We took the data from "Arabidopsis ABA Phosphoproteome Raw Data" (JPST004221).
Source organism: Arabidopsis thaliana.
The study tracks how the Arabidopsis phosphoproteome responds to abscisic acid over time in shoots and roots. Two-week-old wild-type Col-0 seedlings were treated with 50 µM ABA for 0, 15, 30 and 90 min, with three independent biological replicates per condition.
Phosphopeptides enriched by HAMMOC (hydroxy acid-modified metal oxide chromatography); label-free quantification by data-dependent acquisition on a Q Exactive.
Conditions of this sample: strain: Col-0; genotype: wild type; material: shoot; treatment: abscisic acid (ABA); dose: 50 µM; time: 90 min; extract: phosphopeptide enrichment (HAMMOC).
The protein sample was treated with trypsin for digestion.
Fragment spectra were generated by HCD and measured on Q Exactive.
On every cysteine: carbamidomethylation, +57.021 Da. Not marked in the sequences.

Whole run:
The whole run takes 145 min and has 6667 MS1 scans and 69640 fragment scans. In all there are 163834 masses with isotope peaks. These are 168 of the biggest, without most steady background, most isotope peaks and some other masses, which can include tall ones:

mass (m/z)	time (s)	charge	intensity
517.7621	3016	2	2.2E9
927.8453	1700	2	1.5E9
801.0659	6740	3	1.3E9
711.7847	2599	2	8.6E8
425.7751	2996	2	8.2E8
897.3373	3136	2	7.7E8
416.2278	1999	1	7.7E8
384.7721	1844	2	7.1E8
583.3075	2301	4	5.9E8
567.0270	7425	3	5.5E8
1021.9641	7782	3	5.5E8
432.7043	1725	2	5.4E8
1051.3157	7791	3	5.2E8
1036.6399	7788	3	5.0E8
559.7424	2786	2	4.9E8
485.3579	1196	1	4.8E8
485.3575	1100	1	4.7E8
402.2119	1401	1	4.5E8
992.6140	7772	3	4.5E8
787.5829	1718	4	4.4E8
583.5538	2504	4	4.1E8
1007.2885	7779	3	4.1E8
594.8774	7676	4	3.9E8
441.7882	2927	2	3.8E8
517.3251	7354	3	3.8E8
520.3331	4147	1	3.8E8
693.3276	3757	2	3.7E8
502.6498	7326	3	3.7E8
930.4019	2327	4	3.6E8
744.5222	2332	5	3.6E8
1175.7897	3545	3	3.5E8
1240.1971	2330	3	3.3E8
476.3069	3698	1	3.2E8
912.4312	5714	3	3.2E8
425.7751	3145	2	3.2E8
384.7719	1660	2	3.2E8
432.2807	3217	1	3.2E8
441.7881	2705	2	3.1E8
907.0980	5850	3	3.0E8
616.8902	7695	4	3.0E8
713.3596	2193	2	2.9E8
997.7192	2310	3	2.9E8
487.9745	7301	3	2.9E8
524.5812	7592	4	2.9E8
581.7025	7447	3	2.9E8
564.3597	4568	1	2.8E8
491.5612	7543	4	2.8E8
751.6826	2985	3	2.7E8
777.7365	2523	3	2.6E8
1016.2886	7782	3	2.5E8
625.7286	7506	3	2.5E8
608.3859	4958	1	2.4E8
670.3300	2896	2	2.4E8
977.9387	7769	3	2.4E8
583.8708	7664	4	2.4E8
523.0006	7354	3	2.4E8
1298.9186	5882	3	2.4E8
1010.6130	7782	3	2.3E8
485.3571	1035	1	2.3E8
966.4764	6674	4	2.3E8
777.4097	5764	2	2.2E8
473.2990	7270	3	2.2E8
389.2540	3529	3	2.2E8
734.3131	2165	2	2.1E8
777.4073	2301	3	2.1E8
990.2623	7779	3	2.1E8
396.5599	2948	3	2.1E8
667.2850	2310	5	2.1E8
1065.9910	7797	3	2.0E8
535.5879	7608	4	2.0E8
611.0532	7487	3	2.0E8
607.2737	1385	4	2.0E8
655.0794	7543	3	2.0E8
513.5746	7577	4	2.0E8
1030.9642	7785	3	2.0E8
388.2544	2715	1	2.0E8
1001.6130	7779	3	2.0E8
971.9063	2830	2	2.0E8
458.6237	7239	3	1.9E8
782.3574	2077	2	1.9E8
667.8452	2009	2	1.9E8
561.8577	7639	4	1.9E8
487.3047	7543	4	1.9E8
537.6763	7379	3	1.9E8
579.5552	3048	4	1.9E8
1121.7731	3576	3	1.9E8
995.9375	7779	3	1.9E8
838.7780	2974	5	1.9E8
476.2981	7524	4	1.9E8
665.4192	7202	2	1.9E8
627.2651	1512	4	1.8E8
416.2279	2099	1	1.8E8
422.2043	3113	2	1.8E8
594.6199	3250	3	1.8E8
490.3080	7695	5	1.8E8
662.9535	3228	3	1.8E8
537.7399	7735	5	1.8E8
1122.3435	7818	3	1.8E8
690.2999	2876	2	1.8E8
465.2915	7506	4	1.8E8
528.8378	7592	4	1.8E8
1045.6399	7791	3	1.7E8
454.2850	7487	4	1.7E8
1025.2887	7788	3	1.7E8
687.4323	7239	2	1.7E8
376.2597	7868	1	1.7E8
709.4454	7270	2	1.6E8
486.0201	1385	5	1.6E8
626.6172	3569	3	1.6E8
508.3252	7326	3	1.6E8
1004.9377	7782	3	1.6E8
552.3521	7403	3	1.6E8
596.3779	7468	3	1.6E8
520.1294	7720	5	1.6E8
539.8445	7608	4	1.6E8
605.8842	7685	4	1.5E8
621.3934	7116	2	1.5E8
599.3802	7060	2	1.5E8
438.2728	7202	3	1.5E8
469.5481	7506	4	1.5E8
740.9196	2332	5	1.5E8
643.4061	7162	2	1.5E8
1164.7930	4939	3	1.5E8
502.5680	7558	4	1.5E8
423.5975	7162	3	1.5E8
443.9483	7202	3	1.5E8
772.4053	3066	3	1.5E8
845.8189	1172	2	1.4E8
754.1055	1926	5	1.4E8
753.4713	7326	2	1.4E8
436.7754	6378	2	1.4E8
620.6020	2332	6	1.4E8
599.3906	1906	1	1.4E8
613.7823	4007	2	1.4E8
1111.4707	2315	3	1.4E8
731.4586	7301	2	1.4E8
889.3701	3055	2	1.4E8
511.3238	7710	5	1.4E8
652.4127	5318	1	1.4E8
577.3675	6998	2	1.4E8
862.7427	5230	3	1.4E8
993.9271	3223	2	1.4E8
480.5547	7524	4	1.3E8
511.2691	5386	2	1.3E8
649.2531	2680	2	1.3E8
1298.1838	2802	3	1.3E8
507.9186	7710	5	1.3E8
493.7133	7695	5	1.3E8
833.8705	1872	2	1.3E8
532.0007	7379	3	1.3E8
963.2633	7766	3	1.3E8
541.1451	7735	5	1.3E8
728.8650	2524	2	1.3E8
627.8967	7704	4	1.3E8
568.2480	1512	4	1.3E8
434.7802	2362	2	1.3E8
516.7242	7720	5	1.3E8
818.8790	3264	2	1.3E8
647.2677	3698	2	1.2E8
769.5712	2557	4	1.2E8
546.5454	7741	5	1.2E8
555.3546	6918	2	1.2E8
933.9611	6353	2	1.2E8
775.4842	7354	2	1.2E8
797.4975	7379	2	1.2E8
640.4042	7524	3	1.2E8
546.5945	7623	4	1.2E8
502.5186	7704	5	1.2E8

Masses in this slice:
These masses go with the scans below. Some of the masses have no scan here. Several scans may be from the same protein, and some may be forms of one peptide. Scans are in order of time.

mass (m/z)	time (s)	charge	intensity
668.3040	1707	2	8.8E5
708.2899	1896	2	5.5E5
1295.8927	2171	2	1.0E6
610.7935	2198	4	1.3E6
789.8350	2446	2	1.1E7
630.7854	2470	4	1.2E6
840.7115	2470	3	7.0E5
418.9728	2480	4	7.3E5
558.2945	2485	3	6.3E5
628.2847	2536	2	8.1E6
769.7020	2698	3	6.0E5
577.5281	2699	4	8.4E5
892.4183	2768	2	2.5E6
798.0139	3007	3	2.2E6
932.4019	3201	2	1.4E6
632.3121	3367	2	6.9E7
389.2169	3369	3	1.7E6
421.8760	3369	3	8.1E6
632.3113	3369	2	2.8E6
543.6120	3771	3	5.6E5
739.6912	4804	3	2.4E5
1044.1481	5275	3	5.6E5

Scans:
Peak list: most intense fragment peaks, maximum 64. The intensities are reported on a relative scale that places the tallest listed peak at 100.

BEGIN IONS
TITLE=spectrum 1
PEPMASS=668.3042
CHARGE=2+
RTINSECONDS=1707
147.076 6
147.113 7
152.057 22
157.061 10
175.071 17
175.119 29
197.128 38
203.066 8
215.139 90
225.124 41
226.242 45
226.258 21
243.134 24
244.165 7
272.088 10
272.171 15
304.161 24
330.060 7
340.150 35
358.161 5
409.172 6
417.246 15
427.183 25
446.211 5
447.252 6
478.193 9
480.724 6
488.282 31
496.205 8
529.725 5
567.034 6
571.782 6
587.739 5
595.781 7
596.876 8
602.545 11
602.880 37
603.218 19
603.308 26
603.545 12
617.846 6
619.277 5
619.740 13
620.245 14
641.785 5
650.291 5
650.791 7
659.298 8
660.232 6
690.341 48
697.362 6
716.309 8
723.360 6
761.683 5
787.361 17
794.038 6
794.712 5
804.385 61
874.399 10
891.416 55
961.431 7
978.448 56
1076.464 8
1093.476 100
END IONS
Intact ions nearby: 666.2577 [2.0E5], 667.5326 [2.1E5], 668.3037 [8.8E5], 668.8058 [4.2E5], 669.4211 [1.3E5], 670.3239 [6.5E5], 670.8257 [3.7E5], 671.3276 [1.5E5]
Peak identities:
ion	m/z
y1 +R	175.119
y2 +E	304.161
y3 +I	417.246
y4 +A	488.282
y5 +D	603.308
y6 +S	690.341
y7 +N	804.385
y8 +S	891.416
y8 2+	446.211
y9 +S	978.448
y10 +D	1093.476
b2 +EL	243.134
b3 +D	358.161
y7-NH3	787.361
y9-H2O 2+	480.724
b2-H2O	225.124
b3-H2O	340.150
b4-H2O	427.183
a2	215.139
p-H2O 2+	659.298
int. SS-CO	147.076
int. SS-H2O	157.061
int. SS	175.071
int. DS	203.066
Peptide: ELDSSNSDAIER
Conf.: 0.99
From: Beta carbonic anhydrase 4 (BCA4, Q94CE4)

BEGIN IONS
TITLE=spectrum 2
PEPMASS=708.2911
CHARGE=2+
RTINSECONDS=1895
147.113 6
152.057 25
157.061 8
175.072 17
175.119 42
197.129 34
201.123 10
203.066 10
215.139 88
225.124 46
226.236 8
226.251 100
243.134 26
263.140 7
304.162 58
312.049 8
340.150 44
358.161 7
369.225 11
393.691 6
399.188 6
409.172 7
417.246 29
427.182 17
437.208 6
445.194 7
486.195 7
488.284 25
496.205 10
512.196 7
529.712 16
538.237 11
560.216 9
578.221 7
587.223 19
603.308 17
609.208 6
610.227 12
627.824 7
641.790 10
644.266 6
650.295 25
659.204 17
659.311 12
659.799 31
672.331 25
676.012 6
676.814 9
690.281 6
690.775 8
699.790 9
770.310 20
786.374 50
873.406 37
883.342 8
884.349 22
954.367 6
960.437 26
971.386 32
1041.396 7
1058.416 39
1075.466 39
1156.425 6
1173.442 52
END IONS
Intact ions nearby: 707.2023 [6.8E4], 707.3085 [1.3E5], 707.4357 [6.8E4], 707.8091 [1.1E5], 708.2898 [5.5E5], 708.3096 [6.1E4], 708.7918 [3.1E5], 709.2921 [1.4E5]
Against scan 1, the neutral mass is about 79.97 Da heavier. Recurring here: that scan's b2, b3, y1, y2, y3, y4 and y5. Moved by the same mass, divided by the ion's charge: scan 1's y6 to 770.310, y7 to 884.349, y8 to 971.386, y8 2+ to 486.195, y9 to 1058.416.
Peak identities:
ion	m/z
y1 +R	175.119
y2 +E	304.162
y3 +I	417.246
y4 +A	488.284
y5 +D	603.308
y6 +S(ph)	770.310
y7 +N	884.349
y8 +S	971.386
y8 2+	486.195
y9 +S	1058.416
y9 2+	529.712
y10 +D	1173.442
y10 2+	587.223
b2 +EL	243.134
b3 +D	358.161
b4 +S	445.194
y6-H3PO4	672.331
y7-H3PO4	786.374
y7-H3PO4 2+	393.691
y8-H3PO4	873.406
y8-H3PO4 2+	437.208
y9-H3PO4	960.437
y9-NH3	1041.396
y10-H3PO4	1075.466
y10-NH3	1156.425
y10-H3PO4 2+	538.237
y10-H2O 2+	578.221
b2-H2O	225.124
b3-H2O	340.150
b4-H2O	427.182
a2	215.139
int. SS-H2O	157.061
int. SS	175.072
int. DS	203.066
Peptide: ELDSSNS(ph)DAIER
Conf.: 0.99
From: Beta carbonic anhydrase 4 (BCA4, Q94CE4)

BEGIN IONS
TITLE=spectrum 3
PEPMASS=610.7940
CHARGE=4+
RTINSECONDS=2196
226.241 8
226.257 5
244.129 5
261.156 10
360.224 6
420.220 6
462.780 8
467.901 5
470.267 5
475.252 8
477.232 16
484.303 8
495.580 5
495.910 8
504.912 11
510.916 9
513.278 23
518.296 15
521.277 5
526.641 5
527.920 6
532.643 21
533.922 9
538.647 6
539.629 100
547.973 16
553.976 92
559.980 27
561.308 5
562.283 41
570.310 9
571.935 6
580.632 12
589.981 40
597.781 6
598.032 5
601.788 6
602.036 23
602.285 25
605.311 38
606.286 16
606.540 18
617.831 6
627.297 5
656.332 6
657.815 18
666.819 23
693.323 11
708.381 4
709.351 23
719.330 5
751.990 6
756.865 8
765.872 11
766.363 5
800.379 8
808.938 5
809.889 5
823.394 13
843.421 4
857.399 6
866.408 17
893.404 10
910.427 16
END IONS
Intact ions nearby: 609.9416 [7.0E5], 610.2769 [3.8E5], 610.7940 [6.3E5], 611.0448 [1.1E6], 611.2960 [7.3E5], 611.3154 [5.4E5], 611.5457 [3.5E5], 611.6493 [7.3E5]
Peak identities:
ion	m/z
y2 +NK	261.156
y3 +V	360.224
y4 +D	475.252
y5 +S	562.283
y6 +F	709.351
y7 +N	823.394
y8 +S	910.427
b2 +KD	244.129
b11 2+	666.819
b12 3+ +P	477.232
b13 2+ +T	765.872
b13 3+	510.916
b15 2+ +SN	866.408
y8-NH3	893.404
y16-H3PO4 2+	843.421
b11-H3PO4 2+	617.831
b11-H2O 2+	657.815
b13-H2O 2+	756.865
b14-H2O 2+	800.379
b15-H2O 2+	857.399
p-H2O 4+	606.286
p-NH3 4+	606.540
Peptide: KDEQRS(ph)PKPVSPTSNFSDVNK
Conf.: 0.65
Next best: KDEQRSPKPVS(ph)PTSNFSDVNK 0.35
From: Serine/threonine-protein kinase PCRK2 (PCRK2, Q9LZF8)

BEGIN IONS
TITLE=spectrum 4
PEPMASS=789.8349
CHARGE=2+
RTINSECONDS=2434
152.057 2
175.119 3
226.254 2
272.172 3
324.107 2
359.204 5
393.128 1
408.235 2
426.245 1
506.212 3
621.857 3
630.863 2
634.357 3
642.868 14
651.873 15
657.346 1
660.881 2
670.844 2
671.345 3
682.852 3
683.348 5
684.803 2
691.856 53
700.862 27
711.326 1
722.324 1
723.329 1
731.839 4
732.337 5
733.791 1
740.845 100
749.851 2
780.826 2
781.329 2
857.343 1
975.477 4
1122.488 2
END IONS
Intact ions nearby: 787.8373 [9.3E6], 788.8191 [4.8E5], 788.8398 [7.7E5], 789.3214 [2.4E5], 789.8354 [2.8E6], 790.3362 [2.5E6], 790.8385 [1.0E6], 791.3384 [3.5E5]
Peak identities:
ion	m/z
y1 +R	175.119
y3 +PS	359.204
y6 +PVS(ph)	722.324
y8 +PR	975.477
b2 +S(ph)R	324.107
b6	857.343
y11-H3PO4 2+	657.346
b3-H3PO4	393.128
b4-H3PO4	506.212
b9-H3PO4	1122.488
p-H3PO4 2+	740.845
p-H2O 2+	780.826
p-H2O 2+ isotope	781.329
Peptide: S(ph)RS(ph)LPRPVS(ph)PSR
Conf.: 0.95
From: hypothetical protein (AT9943_LOCUS17619, A0A7G2F675)

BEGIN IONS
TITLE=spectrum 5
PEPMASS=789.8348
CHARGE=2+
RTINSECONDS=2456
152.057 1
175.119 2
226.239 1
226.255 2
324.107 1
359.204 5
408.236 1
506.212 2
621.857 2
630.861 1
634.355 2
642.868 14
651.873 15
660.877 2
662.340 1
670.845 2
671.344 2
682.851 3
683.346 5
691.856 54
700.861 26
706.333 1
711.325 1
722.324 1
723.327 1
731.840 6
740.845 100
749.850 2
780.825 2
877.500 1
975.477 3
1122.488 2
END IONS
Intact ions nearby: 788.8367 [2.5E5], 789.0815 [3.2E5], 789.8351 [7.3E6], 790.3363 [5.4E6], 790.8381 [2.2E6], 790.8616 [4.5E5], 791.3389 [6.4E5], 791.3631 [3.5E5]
The same precursor as scan 4 and at about the same time. Recurring here: that scan's b2, y1, y3, y6 and y8.
Peak identities:
ion	m/z
y1 +R	175.119
y3 +PS	359.204
y6 +PVS(ph)	722.324
y8 +PR	975.477
y11 2+ +RS(ph)L	706.333
b2 +S(ph)R	324.107
y8-H3PO4	877.500
b4-H3PO4	506.212
b9-H3PO4	1122.488
p-H3PO4 2+	740.845
p-H2O 2+	780.825
Peptide: S(ph)RS(ph)LPRPVS(ph)PSR
Conf.: 0.90
From: hypothetical protein (AT9943_LOCUS17619, A0A7G2F675)

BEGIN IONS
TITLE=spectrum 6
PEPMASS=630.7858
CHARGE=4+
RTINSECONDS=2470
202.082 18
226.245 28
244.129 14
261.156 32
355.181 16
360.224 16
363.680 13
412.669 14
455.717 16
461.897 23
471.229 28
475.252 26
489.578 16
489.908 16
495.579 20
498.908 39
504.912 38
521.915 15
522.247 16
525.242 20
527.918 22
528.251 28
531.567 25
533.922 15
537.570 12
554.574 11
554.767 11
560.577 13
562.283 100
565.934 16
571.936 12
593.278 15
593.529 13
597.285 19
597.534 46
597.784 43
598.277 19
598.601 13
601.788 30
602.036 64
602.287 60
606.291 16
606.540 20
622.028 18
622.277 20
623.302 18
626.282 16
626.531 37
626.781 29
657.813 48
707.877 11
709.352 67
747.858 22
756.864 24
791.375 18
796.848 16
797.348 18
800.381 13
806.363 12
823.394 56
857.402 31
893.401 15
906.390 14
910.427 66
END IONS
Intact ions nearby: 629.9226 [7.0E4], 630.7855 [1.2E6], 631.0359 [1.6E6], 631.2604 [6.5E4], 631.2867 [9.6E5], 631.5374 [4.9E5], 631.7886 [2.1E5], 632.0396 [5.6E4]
Peak identities:
ion	m/z
y2 +NK	261.156
y3 +V	360.224
y4 +D	475.252
y5 +S	562.283
y6 +F	709.352
y6 2+	355.181
y7 +N	823.394
y8 +S	910.427
y8 2+	455.717
y10 2+ +PT	554.767
y14 2+	800.381
y14 3+	533.922
b2 +KD	244.129
b6 2+	412.669
b8 2+ +PK	525.242
b10 2+ +PV	623.302
b13 3+ +S(ph)PT	537.570
b15 2+ +SN	906.390
y7-NH3	806.363
y8-NH3	893.401
y14-H2O 2+	791.375
b6-H3PO4 2+	363.680
b11-H3PO4 2+	657.813
b13-H3PO4 2+	756.864
b13-H2O 2+	796.848
b15-H3PO4 2+	857.402
p-H3PO4 4+	606.291
p-H2O 4+	626.282
p-NH3 4+	626.531
int. SN	202.082
p-H3PO4 4+ isotope	606.540
p-NH3 4+ isotope	626.781
b13-H2O 2+ isotope	797.348
Peptide: KDEQRS(ph)PKPVS(ph)PTSNFSDVNK
Conf.: 0.99
From: Serine/threonine-protein kinase PCRK2 (PCRK2, Q9LZF8)

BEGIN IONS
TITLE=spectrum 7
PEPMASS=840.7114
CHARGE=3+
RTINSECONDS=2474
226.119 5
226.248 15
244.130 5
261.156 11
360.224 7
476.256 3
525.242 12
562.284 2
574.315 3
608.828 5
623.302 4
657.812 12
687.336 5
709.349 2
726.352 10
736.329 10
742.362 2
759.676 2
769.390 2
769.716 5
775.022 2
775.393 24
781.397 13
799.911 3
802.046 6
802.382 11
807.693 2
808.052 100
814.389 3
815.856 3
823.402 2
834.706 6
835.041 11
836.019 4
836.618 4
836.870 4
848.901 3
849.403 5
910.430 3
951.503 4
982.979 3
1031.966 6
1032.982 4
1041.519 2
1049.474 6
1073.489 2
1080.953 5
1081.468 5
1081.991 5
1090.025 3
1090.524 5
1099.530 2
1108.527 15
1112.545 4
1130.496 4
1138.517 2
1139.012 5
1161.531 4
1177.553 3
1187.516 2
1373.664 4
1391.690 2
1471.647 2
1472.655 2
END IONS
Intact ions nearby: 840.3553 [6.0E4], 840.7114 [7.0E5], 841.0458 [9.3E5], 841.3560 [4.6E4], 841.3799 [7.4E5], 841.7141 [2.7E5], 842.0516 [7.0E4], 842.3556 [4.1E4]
The same neutral mass as scan 6, in a different charge state and at about the same time. The peaks in common include scan 6's b8 2+, b10 2+, y2, y3, y5, y6, y7 and y8.
Peak identities:
ion	m/z
y2 +NK	261.156
y3 +V	360.224
y5 +SD	562.284
y6 +F	709.349
y7 +N	823.402
y8 +S	910.430
y10 +PT	1108.527
y13 +PVS(ph)	1471.647
y13 2+	736.329
y15 2+ +PK	848.901
y19 2+	1139.012
b2 +KD	244.130
b8	1049.474
b8 2+	525.242
b10 2+ +PV	623.302
b18 2+	1080.953
b19 2+ +V	1130.496
b20 2+ +N	1187.516
y10-H2O	1090.524
y11-H3PO4	1177.553
y13-H3PO4	1373.664
y13-H3PO4 2+	687.336
y15-H3PO4 2+	799.911
b2-H2O	226.119
b6-H3PO4	726.352
b8-H3PO4	951.503
b8-H3PO4 2+	476.256
b10-H3PO4 2+	574.315
b11-H3PO4 2+	657.812
b18-H3PO4 2+	1031.966
b20-H3PO4 2+	1138.517
p-H3PO4 3+	808.052
p-H2O 3+	834.706
p-NH3 3+	835.041
y15 2+ isotope	849.403
y13 isotope	1472.655
Peptide: KDEQRS(ph)PKPVS(ph)PTSNFSDVNK
Conf.: 0.99
From: Serine/threonine-protein kinase PCRK2 (PCRK2, Q9LZF8)

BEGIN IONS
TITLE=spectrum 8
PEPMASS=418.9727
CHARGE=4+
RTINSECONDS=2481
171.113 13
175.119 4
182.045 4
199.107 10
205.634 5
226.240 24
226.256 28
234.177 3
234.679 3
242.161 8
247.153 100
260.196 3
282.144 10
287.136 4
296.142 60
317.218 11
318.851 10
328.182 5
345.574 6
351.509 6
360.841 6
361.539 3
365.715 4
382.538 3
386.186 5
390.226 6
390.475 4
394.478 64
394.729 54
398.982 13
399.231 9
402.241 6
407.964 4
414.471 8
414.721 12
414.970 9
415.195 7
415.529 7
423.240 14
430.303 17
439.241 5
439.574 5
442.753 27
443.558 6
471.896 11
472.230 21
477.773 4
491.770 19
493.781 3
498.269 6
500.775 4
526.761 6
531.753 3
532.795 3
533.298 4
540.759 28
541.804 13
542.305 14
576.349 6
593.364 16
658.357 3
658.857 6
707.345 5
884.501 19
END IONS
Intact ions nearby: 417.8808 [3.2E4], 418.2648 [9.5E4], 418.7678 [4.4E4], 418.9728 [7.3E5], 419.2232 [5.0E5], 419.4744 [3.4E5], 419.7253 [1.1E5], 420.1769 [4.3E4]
Peak identities:
ion	m/z
y2 +LK	260.196
y3 +G	317.218
y4 +L	430.303
y5 +Y	593.364
y6 2+ +H	365.715
y8 +PG	884.501
y8 2+	442.753
y10 2+ +PT	541.804
y10 3+	361.539
b3 2+ +RPR	205.634
b4 2+ +T(ph)	296.142
b8 2+	472.230
b9 2+ +H	540.759
b9 3+	360.841
b10 3+ +Y	415.195
b12 2+ +LG	707.345
b12 3+	471.896
y10-H2O 2+	532.795
b4-H3PO4 2+	247.153
b4-H2O 2+	287.136
b6-H2O 2+	386.186
b7-H3PO4 2+	394.729
b8-H3PO4 2+	423.240
b9-H3PO4 2+	491.770
b9-H2O 2+	531.753
b12-H3PO4 2+	658.357
p-H3PO4 4+	394.478
p-H2O 4+	414.471
p-NH3 4+	414.721
int. LG	171.113
int. PT	199.107
p-NH3 4+ isotope	414.970
b10 3+ isotope	415.529
y10 2+ isotope	542.305
Peptide: RPRT(ph)PTPGHYLGLK
Conf.: 0.95
From: hypothetical protein (AT9943_LOCUS17619, A0A7G2F675)

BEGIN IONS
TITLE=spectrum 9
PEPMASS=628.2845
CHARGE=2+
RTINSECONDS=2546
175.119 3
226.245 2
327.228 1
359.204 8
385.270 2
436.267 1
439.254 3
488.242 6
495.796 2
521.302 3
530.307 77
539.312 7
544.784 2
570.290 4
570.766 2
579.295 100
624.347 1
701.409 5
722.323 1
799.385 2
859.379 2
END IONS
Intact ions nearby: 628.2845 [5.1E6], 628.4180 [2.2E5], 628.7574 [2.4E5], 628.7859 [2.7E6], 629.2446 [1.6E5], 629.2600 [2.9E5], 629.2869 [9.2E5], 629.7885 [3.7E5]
Compared with scan 5, the neutral mass is about 323.10 Da lighter. Recurring here: that scan's y1, y3 and y6. Shifted by that mass, divided by the ion's charge: scan 5's y11 2+ to 544.784 (y9 2+ here).
Peak identities:
ion	m/z
y1 +R	175.119
y3 +PS	359.204
y6 +PVS(ph)	722.323
y8 2+ +PR	488.242
y9 2+ +L	544.784
y6-H3PO4	624.347
y8-H3PO4 2+	439.254
y9-H3PO4 2+	495.796
b4-H3PO4	436.267
b7-H3PO4	799.385
p-H3PO4 2+	579.295
Peptide: S(ph)LPRPVS(ph)PSR
Conf.: 0.99
From: hypothetical protein (AT9943_LOCUS17619, A0A7G2F675)

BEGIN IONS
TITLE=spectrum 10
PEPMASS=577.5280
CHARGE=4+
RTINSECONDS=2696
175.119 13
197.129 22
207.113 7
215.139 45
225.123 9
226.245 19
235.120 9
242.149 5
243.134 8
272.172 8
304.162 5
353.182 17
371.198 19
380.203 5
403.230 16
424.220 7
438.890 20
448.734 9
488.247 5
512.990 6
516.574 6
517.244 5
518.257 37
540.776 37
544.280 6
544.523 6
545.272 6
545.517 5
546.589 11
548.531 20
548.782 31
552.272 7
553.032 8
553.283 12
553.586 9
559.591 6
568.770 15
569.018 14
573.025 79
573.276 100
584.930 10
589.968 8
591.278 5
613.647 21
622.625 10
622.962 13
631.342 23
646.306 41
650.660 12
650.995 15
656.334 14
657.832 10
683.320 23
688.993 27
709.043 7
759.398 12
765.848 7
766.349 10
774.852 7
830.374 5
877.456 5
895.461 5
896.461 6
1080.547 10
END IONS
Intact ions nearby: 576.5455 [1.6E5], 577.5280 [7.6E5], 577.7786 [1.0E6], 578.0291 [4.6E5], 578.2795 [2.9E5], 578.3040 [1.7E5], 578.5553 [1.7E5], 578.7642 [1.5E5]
Peak identities:
ion	m/z
y1 +R	175.119
y2 +E	304.162
y3 +V	403.230
y4 +D	518.257
y5 +I	631.342
y6 +Q	759.398
y6 2+	380.203
y7 +H	896.461
y7 2+	448.734
y9 +PS	1080.547
y9 2+	540.776
y11 2+ +PH	657.832
y11 3+	438.890
y13 3+ +RS(ph)	546.589
y14 3+ +D	584.930
y15 3+ +I	622.625
y16 3+ +A	646.306
y17 3+ +Q	688.993
b2 +EL	243.134
b13 2+	774.852
b14 3+ +Q	559.591
b2-H2O	225.123
b3-H2O	353.182
b4-H2O	424.220
b8-H3PO4	895.461
b13-H2O 2+	765.848
b14-NH3 2+	830.374
a2	215.139
p-H3PO4 4+	553.032
p-H2O 4+	573.025
p-NH3 4+	573.276
int. PH	235.120
int. LQ	242.149
p-H3PO4 4+ isotope	553.283
y15 3+ isotope	622.962
b13-H2O 2+ isotope	766.349
Peptide: ELQAIDRS(ph)PHPSHQIDVER
Conf.: 0.99
From: Mediator of RNA polymerase II transcription subunit 28 (MED28, Q9LFA5)

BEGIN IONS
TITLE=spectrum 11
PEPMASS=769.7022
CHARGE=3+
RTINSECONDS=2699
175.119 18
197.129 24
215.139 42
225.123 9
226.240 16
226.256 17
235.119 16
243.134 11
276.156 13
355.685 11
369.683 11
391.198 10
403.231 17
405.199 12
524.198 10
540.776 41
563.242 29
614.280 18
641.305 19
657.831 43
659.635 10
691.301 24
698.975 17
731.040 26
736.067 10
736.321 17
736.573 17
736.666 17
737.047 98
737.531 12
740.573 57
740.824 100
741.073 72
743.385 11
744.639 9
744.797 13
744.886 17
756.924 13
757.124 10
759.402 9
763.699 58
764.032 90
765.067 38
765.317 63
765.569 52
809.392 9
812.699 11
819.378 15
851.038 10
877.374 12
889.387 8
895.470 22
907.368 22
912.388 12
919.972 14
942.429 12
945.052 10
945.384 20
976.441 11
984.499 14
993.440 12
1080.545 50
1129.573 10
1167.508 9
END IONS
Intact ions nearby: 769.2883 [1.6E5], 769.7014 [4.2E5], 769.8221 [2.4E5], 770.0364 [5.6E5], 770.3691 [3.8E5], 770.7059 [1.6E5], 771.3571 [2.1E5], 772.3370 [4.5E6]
Same neutral mass as scan 10, at another charge and at about the same time. Shared peaks include that scan's b2, y1, y3, y6, y9, y9 2+ and y11 2+.
Peak identities:
ion	m/z
y1 +R	175.119
y3 +VE	403.231
y6 +QID	759.402
y9 +PSH	1080.545
y9 2+	540.776
y11 2+ +PH	657.831
y13 2+ +RS(ph)	819.378
b2 +EL	243.134
b8	993.440
b10 2+ +PH	614.280
y16-H3PO4 2+	919.972
b2-H2O	225.123
b8-H3PO4	895.470
b10-H3PO4	1129.573
a2	215.139
p-H3PO4 3+	737.047
p-H2O 3+	763.699
p-NH3 3+	764.032
Peptide: ELQAIDRS(ph)PHPSHQIDVER
Conf.: 0.90
From: Mediator of RNA polymerase II transcription subunit 28 (MED28, Q9LFA5)

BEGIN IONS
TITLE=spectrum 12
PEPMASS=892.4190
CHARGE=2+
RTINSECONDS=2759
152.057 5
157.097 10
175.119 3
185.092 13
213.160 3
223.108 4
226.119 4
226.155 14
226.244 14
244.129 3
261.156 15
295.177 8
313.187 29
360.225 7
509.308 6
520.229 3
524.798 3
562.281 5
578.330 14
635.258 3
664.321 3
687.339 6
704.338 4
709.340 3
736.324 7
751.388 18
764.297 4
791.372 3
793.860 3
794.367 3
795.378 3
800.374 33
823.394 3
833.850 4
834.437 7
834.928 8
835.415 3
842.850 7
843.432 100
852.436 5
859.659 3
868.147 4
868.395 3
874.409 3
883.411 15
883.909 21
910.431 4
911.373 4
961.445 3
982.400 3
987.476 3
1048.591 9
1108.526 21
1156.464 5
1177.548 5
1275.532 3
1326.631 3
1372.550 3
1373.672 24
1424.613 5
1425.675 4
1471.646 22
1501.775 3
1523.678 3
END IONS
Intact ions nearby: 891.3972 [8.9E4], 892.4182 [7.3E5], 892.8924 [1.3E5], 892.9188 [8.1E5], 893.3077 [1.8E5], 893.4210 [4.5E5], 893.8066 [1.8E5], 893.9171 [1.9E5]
Against scan 7, this peptide measures about 736.29 Da lighter. Recurring here: scan 7's y2, y3, y5, y7, y8, y10, y13 and y13 2+. Moved by the same mass: that scan's b8 to 313.187 (b3 here).
Peak identities:
ion	m/z
y2 +NK	261.156
y3 +V	360.225
y5 +SD	562.281
y7 +NF	823.394
y8 +S	910.431
y10 +PT	1108.526
y11 +S(ph)	1275.532
y13 +PV	1471.646
y13 2+	736.324
y14 2+ +K	800.374
b2 +SP	185.092
b3 +K	313.187
b5 +PV	509.308
b8 +S(ph)PT	874.409
b9 +S	961.445
b13	1424.613
b14 +V	1523.678
y2-NH3	244.129
y11-H3PO4	1177.548
y13-H3PO4	1373.672
y13-H3PO4 2+	687.339
y14-H3PO4	1501.775
y14-H3PO4 2+	751.388
y14-H2O 2+	791.372
b3-H2O	295.177
b6-H3PO4	578.330
b13-H3PO4	1326.631
a2	157.097
p-H3PO4 2+	843.432
p-H2O 2+	883.411
p-NH3 2+	883.909
int. PK	226.155
Peptide: SPKPVS(ph)PTSNFSDVNK
Conf.: 0.99
From: Serine/threonine-protein kinase PCRK2 (PCRK2, Q9LZF8)

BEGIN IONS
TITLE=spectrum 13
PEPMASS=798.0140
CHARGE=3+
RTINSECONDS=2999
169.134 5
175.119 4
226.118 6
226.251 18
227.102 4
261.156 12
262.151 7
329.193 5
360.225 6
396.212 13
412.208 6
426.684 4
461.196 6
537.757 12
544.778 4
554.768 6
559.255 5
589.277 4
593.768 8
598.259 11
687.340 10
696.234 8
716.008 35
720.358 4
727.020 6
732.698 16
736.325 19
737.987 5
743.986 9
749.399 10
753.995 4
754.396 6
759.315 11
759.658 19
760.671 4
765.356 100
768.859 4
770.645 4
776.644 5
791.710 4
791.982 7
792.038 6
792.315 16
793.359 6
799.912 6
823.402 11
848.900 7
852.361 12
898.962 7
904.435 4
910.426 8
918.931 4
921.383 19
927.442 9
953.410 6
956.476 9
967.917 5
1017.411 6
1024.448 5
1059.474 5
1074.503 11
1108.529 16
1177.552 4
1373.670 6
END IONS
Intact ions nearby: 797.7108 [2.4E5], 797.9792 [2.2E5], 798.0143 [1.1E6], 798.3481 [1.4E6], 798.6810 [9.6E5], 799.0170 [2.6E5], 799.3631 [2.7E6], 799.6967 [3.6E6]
Against scan 7, this peptide measures about 128.09 Da lighter. Recurring here: that scan's y2, y3, y7, y8, y10, y13 2+ and y15 2+. Moved by the same mass, divided by the ion's charge: that scan's b8 to 921.383 (b7 here), b8 2+ to 461.196 (b7 2+ here), b10 2+ to 559.255 (b9 2+ here).
Peak identities:
ion	m/z
y2 +NK	261.156
y3 +V	360.225
y7	823.402
y8 +S	910.426
y10 +PT	1108.529
y10 2+	554.768
y13 2+ +PVS(ph)	736.325
y15 2+ +PK	848.900
b5	696.234
b7 +PK	921.383
b7 2+	461.196
b9 2+ +PV	559.255
y11-H3PO4	1177.552
y11-H3PO4 2+	589.277
y13-H3PO4	1373.670
y13-H3PO4 2+	687.340
y15-H3PO4 2+	799.912
b5-H3PO4	598.259
b10-H3PO4 2+	593.768
b14-H3PO4 2+	793.359
b17-H3PO4 2+	967.917
p-H3PO4 3+	765.356
Peptide: DEQRS(ph)PKPVS(ph)PTSNFSDVNK
Conf.: 0.90
From: Serine/threonine-protein kinase PCRK2 (PCRK2, Q9LZF8)

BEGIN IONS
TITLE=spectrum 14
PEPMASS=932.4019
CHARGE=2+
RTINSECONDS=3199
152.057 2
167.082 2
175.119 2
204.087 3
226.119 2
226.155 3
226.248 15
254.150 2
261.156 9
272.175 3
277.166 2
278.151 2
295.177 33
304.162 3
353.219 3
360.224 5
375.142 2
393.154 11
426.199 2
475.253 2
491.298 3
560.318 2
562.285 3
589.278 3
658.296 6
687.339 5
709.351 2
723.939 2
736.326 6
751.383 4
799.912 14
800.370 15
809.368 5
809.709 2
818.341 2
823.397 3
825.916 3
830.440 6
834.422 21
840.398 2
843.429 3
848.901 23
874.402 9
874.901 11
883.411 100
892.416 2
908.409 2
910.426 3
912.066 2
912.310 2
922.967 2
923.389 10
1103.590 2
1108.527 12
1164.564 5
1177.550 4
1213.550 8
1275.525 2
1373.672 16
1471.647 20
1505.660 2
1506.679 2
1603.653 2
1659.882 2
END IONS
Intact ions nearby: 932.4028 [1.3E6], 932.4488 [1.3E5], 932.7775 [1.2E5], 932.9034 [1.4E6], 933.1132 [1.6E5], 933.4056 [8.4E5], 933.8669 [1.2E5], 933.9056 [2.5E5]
Compared with scan 12, the neutral mass is about 79.97 Da heavier. Shared peaks include that scan's y5, y7, y8, y10, y11, y13, y13 2+ and y14 2+. Moved by the same mass: scan 12's b3 to 393.154, b5 to 589.278, b14 to 1603.653.
Peak identities:
ion	m/z
y2 +NK	261.156
y3 +V	360.224
y4 +D	475.253
y5 +S	562.285
y6 +F	709.351
y7 +N	823.397
y8 +S	910.426
y10 +PT	1108.527
y11 +S(ph)	1275.525
y13 +PV	1471.647
y13 2+	736.326
y14 2+ +K	800.370
y15 2+ +P	848.901
b3 +S(ph)PK	393.154
b5 +PV	589.278
b14	1603.653
y8-H2O	892.416
y11-H3PO4	1177.550
y13-H3PO4	1373.672
y13-H3PO4 2+	687.339
y14-H3PO4 2+	751.383
y15-H3PO4 2+	799.912
b2-H3PO4	167.082
b3-H3PO4	295.177
b3-H2O	375.142
b5-H3PO4	491.298
b6-H3PO4	658.296
b14-H3PO4	1505.660
p-H3PO4 2+	883.411
p-H2O 2+	923.389
int. PK	226.155
Peptide: S(ph)PKPVS(ph)PTSNFSDVNK
Conf.: 0.99
From: Serine/threonine-protein kinase PCRK2 (PCRK2, Q9LZF8)

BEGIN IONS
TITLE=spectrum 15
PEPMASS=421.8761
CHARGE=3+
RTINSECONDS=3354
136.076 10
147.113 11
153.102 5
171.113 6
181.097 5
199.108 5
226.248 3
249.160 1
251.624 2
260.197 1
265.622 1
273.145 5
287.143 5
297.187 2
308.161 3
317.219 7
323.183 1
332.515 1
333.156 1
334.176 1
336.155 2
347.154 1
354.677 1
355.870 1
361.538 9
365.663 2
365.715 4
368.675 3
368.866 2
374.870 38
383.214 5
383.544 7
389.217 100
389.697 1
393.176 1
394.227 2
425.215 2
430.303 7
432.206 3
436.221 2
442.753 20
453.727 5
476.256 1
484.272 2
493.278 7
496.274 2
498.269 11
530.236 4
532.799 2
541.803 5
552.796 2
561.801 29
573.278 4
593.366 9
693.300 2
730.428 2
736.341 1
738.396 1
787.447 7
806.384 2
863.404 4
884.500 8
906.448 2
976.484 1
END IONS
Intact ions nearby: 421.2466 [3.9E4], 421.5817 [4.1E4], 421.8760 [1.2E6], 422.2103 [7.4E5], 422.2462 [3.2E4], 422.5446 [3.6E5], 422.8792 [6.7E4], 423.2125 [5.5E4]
Compared with scan 8, this peptide measures about 409.26 Da lighter. Shared peaks include scan 8's y3, y4, y5, y6 2+, y8, y8 2+, y10 2+ and y10 3+.
Peak identities:
ion	m/z
y1 +K	147.113
y2 +L	260.197
y3 +G	317.219
y4 +L	430.303
y5 +Y	593.366
y5 2+	297.187
y6 +H	730.428
y6 2+	365.715
y7 +G	787.447
y7 2+	394.227
y8 +P	884.500
y8 2+	442.753
y9 2+ +T	493.278
y10 2+ +P	541.803
y10 3+	361.538
y9-H2O 2+	484.272
y10-H2O 2+	532.799
b2-H3PO4	181.097
b5-H3PO4	436.221
b6-H3PO4	573.278
b6-H3PO4 2+	287.143
b7-H3PO4	736.341
b7-H3PO4 2+	368.675
b8-H3PO4 2+	425.215
b9-H3PO4	906.448
b9-H3PO4 2+	453.727
p-H3PO4 3+	389.217
int. LG	171.113
int. PT	199.108
int. YLG	334.176
imm. Y	136.076
Peptide: T(ph)PTPGHYLGLK
Conf.: 0.85
Next best: TPT(ph)PGHYLGLK 0.15
From: hypothetical protein (AT9943_LOCUS17619, A0A7G2F675)

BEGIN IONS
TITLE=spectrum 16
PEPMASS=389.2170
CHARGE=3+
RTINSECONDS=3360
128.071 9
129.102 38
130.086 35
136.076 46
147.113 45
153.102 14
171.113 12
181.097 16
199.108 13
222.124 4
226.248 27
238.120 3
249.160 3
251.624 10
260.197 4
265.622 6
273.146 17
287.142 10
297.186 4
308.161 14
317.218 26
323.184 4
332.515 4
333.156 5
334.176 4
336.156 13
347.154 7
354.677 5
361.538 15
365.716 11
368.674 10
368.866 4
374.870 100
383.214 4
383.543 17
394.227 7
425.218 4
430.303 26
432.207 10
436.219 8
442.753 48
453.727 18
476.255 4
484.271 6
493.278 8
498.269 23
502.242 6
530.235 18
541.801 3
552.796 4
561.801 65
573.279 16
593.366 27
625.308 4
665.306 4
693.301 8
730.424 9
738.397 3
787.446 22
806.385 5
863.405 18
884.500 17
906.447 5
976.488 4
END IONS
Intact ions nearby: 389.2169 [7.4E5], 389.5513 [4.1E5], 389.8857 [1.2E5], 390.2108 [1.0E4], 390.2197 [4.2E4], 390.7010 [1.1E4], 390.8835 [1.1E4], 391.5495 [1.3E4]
Against scan 15, the neutral mass is about 97.98 Da lighter. The peaks in common include that scan's y6 2+, y7, y7 2+, y8, y8 2+, y9 2+, y10 2+ and y10 3+.
Peak identities:
ion	m/z
y1 +K	147.113
y2 +L	260.197
y3 +G	317.218
y4 +L	430.303
y5 +Y	593.366
y5 2+	297.186
y6 +H	730.424
y6 2+	365.716
y7 +G	787.446
y7 2+	394.227
y8 +P	884.500
y8 2+	442.753
y9 2+ +T	493.278
y10 2+ +P	541.801
y10 3+	361.538
b2 +T(-h2o)P	181.097
b5 +TPG	436.219
b6 +H	573.279
b6 2+	287.142
b7 2+ +Y	368.674
b8 2+ +L	425.218
b9 +G	906.447
b9 2+	453.727
y1-H2O	129.102
y1-NH3	130.086
y9-H2O 2+	484.271
a2	153.102
p-H2O 3+	383.214
p-NH3 3+	383.543
int. LG	171.113
int. PT	199.108
int. YLG	334.176
int. PGHYLG	625.308
imm. Y	136.076
Peptide: T(-h2o)PTPGHYLGLK
Conf.: 0.60
Next best: TPT(-h2o)PGHYLGLK 0.25
From: hypothetical protein (AT9943_LOCUS17619, A0A7G2F675)

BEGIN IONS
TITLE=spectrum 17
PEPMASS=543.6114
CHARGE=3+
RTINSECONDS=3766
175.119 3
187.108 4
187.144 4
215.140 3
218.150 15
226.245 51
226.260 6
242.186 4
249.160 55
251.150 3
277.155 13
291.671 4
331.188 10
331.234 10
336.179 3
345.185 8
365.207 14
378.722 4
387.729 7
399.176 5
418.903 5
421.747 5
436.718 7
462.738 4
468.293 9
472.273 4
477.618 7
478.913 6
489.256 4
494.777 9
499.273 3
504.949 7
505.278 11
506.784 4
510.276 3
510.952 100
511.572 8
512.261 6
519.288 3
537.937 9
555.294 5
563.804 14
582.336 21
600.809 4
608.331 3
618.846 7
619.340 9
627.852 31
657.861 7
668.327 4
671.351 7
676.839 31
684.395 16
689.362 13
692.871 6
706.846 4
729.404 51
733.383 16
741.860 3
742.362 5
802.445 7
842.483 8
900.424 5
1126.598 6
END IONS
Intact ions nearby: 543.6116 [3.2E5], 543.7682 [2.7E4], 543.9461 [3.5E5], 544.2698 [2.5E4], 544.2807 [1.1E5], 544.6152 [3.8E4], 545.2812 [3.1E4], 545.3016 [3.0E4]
Peak identities:
ion	m/z
y2 +AK	218.150
y3 +L	331.234
y4 +H	468.293
y5 +N	582.336
y5 2+	291.671
y6 +F	729.404
y6 2+	365.207
y7 +L	842.483
y7 2+	421.747
y8 2+ +T	472.273
y11 2+ +KNS(ph)	676.839
y12 2+ +L	733.383
y12 3+	489.256
b2 +YL	277.155
b4 +KN	519.288
b7 +S(ph)TL	900.424
b12 2+	741.860
y9-H3PO4 2+	506.784
y10-H3PO4	1126.598
y10-H3PO4 2+	563.804
y11-H3PO4 2+	627.852
y11-NH3 2+	668.327
y12-H3PO4 2+	684.395
b6-H3PO4	689.362
b6-H3PO4 2+	345.185
b7-H3PO4	802.445
b10-H3PO4 2+	600.809
b12-H3PO4 2+	692.871
a2	249.160
p-H3PO4 3+	510.952
p-NH3 3+	537.937
int. TL-CO	187.144
int. TL	215.140
int. LK	242.186
int. HL	251.150
int. FNH	399.176
int. LFNH	512.261
b12 2+ isotope	742.362
Peptide: YLKNS(ph)TLFNHLAK
Conf.: 0.95
From: Beta carbonic anhydrase 4 (BCA4, Q94CE4)

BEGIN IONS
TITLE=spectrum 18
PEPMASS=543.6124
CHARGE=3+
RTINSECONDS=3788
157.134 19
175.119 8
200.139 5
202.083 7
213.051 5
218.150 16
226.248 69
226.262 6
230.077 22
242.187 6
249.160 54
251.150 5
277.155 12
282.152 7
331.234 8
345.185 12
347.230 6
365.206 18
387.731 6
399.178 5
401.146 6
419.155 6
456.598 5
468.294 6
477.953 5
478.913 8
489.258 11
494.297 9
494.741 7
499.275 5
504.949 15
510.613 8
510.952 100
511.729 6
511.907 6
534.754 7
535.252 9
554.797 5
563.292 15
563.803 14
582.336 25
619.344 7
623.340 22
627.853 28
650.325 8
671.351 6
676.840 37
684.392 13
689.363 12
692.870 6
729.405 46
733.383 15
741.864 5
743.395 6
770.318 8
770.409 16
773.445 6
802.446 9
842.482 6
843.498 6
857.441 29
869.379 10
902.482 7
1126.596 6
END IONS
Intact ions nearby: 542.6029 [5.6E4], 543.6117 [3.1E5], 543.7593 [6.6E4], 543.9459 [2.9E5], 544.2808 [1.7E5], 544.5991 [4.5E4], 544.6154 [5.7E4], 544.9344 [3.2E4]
Same precursor as scan 17 and at about the same time. The peaks in common include scan 17's y4, y5, y6, y6 2+, y7, y11 2+, y12 2+ and y12 3+.
Peak identities:
ion	m/z
y2 +AK	218.150
y3 +L	331.234
y4 +H	468.294
y5 +N	582.336
y6 +F	729.405
y6 2+	365.206
y7 +L	842.482
y11 2+	676.840
y12 2+ +L	733.383
y12 3+	489.258
b2 +YL	277.155
b12 2+	741.864
y2-H2O	200.139
y10-H3PO4	1126.596
y10-H3PO4 2+	563.803
y11-H3PO4 2+	627.853
y12-H3PO4 2+	684.392
b6-H3PO4	689.363
b6-NH3	770.318
b6-H3PO4 2+	345.185
b7-H3PO4	802.446
b12-H3PO4 2+	692.870
a2	249.160
p-H3PO4 3+	510.952
int. LK	242.187
int. HL	251.150
int. FNH	399.178
Peptide: YLKNS(ph)TLFNHLAK
Conf.: 0.90
Next best: YLKNST(ph)LFNHLAK 0.10
From: Beta carbonic anhydrase 4 (BCA4, Q94CE4)

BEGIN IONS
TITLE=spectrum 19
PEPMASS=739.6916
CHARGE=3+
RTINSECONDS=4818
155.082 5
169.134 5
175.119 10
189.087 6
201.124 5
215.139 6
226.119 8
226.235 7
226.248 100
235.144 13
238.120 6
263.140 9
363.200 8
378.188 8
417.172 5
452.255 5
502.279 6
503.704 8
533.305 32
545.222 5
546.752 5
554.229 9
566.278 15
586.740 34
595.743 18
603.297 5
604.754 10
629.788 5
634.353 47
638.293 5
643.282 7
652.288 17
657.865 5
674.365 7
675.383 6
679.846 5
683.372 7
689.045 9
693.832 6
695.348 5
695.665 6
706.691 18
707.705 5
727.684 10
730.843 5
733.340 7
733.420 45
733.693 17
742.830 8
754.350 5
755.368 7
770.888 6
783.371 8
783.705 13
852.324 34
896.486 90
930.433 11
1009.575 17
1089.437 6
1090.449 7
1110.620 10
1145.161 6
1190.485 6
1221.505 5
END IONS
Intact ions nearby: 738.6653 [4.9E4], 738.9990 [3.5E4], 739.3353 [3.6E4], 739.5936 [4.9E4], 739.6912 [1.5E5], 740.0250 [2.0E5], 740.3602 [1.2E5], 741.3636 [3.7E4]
Peak identities:
ion	m/z
y1 +R	175.119
y3 +ST	363.200
y5 +GL	533.305
y6 +T	634.353
y7 +V	733.420
y8 +Y	896.486
y9 +L	1009.575
y10 +T	1110.620
y13 2+ +PGT	683.372
b7	852.324
b9 2+ +PG	503.704
b10 2+ +T	554.229
b11 2+ +T	604.754
b13 2+ +LY	742.830
y13-H2O 2+	674.365
b7-H3PO4	754.350
b10-H2O	1089.437
b10-H2O 2+	545.222
b11-H2O	1190.485
b11-H2O 2+	595.743
b12-H2O 2+	652.288
b13-H3PO4 2+	693.832
p-H2O 3+	733.693
int. PG	155.082
int. ST	189.087
int. VT	201.124
int. TL	215.139
int. YV-CO	235.144
int. YV	263.140
b10-H2O isotope	1090.449
Peptide: GRS(ph)EVENPGTTLYVTGLSTR
Conf.: 0.99
From: hypothetical protein (AT9943_LOCUS17619, A0A7G2F675)

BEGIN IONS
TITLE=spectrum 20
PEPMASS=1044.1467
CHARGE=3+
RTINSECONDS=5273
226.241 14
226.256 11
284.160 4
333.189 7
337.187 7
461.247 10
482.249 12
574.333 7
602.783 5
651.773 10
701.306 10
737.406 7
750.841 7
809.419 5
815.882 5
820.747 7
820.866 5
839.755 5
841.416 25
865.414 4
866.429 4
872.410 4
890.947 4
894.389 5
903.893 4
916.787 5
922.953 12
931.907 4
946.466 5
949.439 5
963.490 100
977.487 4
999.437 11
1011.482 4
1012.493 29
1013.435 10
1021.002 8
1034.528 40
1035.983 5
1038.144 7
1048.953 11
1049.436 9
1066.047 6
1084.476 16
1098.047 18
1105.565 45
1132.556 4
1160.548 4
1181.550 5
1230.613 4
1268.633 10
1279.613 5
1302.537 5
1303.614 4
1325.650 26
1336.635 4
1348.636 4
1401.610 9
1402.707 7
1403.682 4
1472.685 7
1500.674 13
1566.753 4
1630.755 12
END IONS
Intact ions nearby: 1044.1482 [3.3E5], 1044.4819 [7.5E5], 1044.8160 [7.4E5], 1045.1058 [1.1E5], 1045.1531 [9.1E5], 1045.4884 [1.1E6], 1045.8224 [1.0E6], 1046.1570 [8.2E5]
Peak identities:
ion	m/z
y3 +TGR	333.189
y4 +Q	461.247
y5 +I	574.333
y8 +PEY	963.490
y8 2+	482.249
y9 +A	1034.528
y10 +A	1105.565
y11 +Y	1268.633
y12 +G	1325.650
y13 +M(ox)	1472.685
y15 +GT	1630.755
y15 2+	815.882
y16 2+ +V	865.414
y26 2+	1348.636
b10	999.437
b13 +STD	1302.537
b13 2+	651.773
b14 +V	1401.610
b14 2+	701.306
b15 +V	1500.674
b15 2+	750.841
b19 2+	931.907
b20 2+ +Y	1013.435
b21 2+ +A	1048.953
b22 2+ +A	1084.476
y8-NH3	946.466
y15-CH4SO	1566.753
b4-H3PO4	337.187
b13-H3PO4 2+	602.783
b15-H3PO4	1402.707
b17-H2O 2+	820.866
b18-H2O 2+	894.389
p-H3PO4 3+	1011.482
p-H2O 3+	1038.144
Peptide: LGPS(ph)PGSSHVSTDVVGTM(ox)GYAAPEYIQTGR
Conf.: 0.90
From: Serine/threonine-protein kinase PCRK2 (PCRK2, Q9LZF8)

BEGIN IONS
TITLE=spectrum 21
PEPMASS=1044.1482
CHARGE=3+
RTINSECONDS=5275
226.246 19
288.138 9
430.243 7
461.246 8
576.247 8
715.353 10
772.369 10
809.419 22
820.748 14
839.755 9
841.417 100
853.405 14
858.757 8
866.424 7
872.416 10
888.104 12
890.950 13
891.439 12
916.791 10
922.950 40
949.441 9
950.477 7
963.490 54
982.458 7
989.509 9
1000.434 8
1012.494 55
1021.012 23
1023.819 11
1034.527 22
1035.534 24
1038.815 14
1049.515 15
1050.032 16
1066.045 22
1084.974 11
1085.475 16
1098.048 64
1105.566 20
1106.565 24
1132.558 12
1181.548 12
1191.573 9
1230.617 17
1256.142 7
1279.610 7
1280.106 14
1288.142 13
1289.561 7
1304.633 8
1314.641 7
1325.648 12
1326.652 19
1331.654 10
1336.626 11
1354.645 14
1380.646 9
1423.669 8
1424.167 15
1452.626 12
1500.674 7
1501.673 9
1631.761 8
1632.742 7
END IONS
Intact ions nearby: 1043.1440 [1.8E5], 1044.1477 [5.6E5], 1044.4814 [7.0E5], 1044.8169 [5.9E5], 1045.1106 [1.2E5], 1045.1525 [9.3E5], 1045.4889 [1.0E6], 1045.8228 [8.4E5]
Peak identities:
ion	m/z
y4	461.246
y8	963.490
y9 +A	1034.527
y10 +A	1105.566
y12 +GY	1325.648
b15	1500.674
y9 isotope	1035.534
y10 isotope	1106.565
y12 isotope	1326.652
b15 isotope	1501.673
Peptide: LGPS(ph)PGSSHVSTDVVGTM(ox)GYAAPEYIQTGR
Conf.: 0.35
Next best: LGPSPGSSHVS(ph)TDVVGTM(ox)GYAAPEYIQTGR 0.05; LGPSPGS(ph)SHVSTDVVGTM(ox)GYAAPEYIQTGR 0.05; LGPSPGSS(ph)HVSTDVVGTM(ox)GYAAPEYIQTGR 0.05
From: Serine/threonine-protein kinase PCRK2 (PCRK2, Q9LZF8), if the peptide is right

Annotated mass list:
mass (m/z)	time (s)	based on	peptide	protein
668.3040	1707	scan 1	ELDSSNSDAIER	BCA4
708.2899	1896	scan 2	ELDSSNS(ph)DAIER	BCA4
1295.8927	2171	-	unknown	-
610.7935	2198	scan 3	KDEQRS(ph)PKPVSPTSNFSDVNK (site uncertain)	PCRK2
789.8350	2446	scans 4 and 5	S(ph)RS(ph)LPRPVS(ph)PSR	hypothetical protein (A0A7G2F675)
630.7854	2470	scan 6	KDEQRS(ph)PKPVS(ph)PTSNFSDVNK	PCRK2
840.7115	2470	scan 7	KDEQRS(ph)PKPVS(ph)PTSNFSDVNK	PCRK2
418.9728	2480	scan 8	RPRT(ph)PTPGHYLGLK	hypothetical protein (A0A7G2F675)
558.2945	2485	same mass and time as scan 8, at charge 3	RPRT(ph)PTPGHYLGLK	hypothetical protein (A0A7G2F675)
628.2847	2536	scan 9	S(ph)LPRPVS(ph)PSR	hypothetical protein (A0A7G2F675)
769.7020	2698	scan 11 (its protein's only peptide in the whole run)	ELQAIDRS(ph)PHPSHQIDVER	MED28 (rests on one peptide)
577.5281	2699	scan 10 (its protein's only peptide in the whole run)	ELQAIDRS(ph)PHPSHQIDVER	MED28 (rests on one peptide)
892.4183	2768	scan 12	SPKPVS(ph)PTSNFSDVNK	PCRK2
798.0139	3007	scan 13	DEQRS(ph)PKPVS(ph)PTSNFSDVNK	PCRK2
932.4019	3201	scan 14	S(ph)PKPVS(ph)PTSNFSDVNK	PCRK2
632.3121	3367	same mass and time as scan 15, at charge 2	T(ph)PTPGHYLGLK (site uncertain)	hypothetical protein (A0A7G2F675)
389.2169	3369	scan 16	T(-h2o)PTPGHYLGLK (site uncertain)	hypothetical protein (A0A7G2F675)
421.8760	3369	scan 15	T(ph)PTPGHYLGLK (site uncertain)	hypothetical protein (A0A7G2F675)
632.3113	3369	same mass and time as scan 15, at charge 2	T(ph)PTPGHYLGLK (site uncertain)	hypothetical protein (A0A7G2F675)
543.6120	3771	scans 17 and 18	YLKNS(ph)TLFNHLAK	BCA4
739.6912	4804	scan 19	GRS(ph)EVENPGTTLYVTGLSTR	hypothetical protein (A0A7G2F675)
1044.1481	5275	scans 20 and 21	LGPS(ph)PGSSHVSTDVVGTM(ox)GYAAPEYIQTGR	PCRK2

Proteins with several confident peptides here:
- Scans 1, 2, 17 and 18: 2 peptides of Beta carbonic anhydrase 4 (BCA4, Q94CE4). These scans cover residues 62-73 and 86-98 of its 280 residues.
- Scans 3, 6, 7, 12, 13, 14 and 20: 4 peptides of Serine/threonine-protein kinase PCRK2 (PCRK2, Q9LZF8). These scans cover residues 12-32 and 239-268 of its 420 residues. Scan 21 may belong here too.
- Scans 4, 5, 8, 9, 15, 16 and 19: 5 peptides of hypothetical protein (AT9943_LOCUS17619, A0A7G2F675). These scans cover residues 41-52, 63-82 and 182-195 of its 269 residues.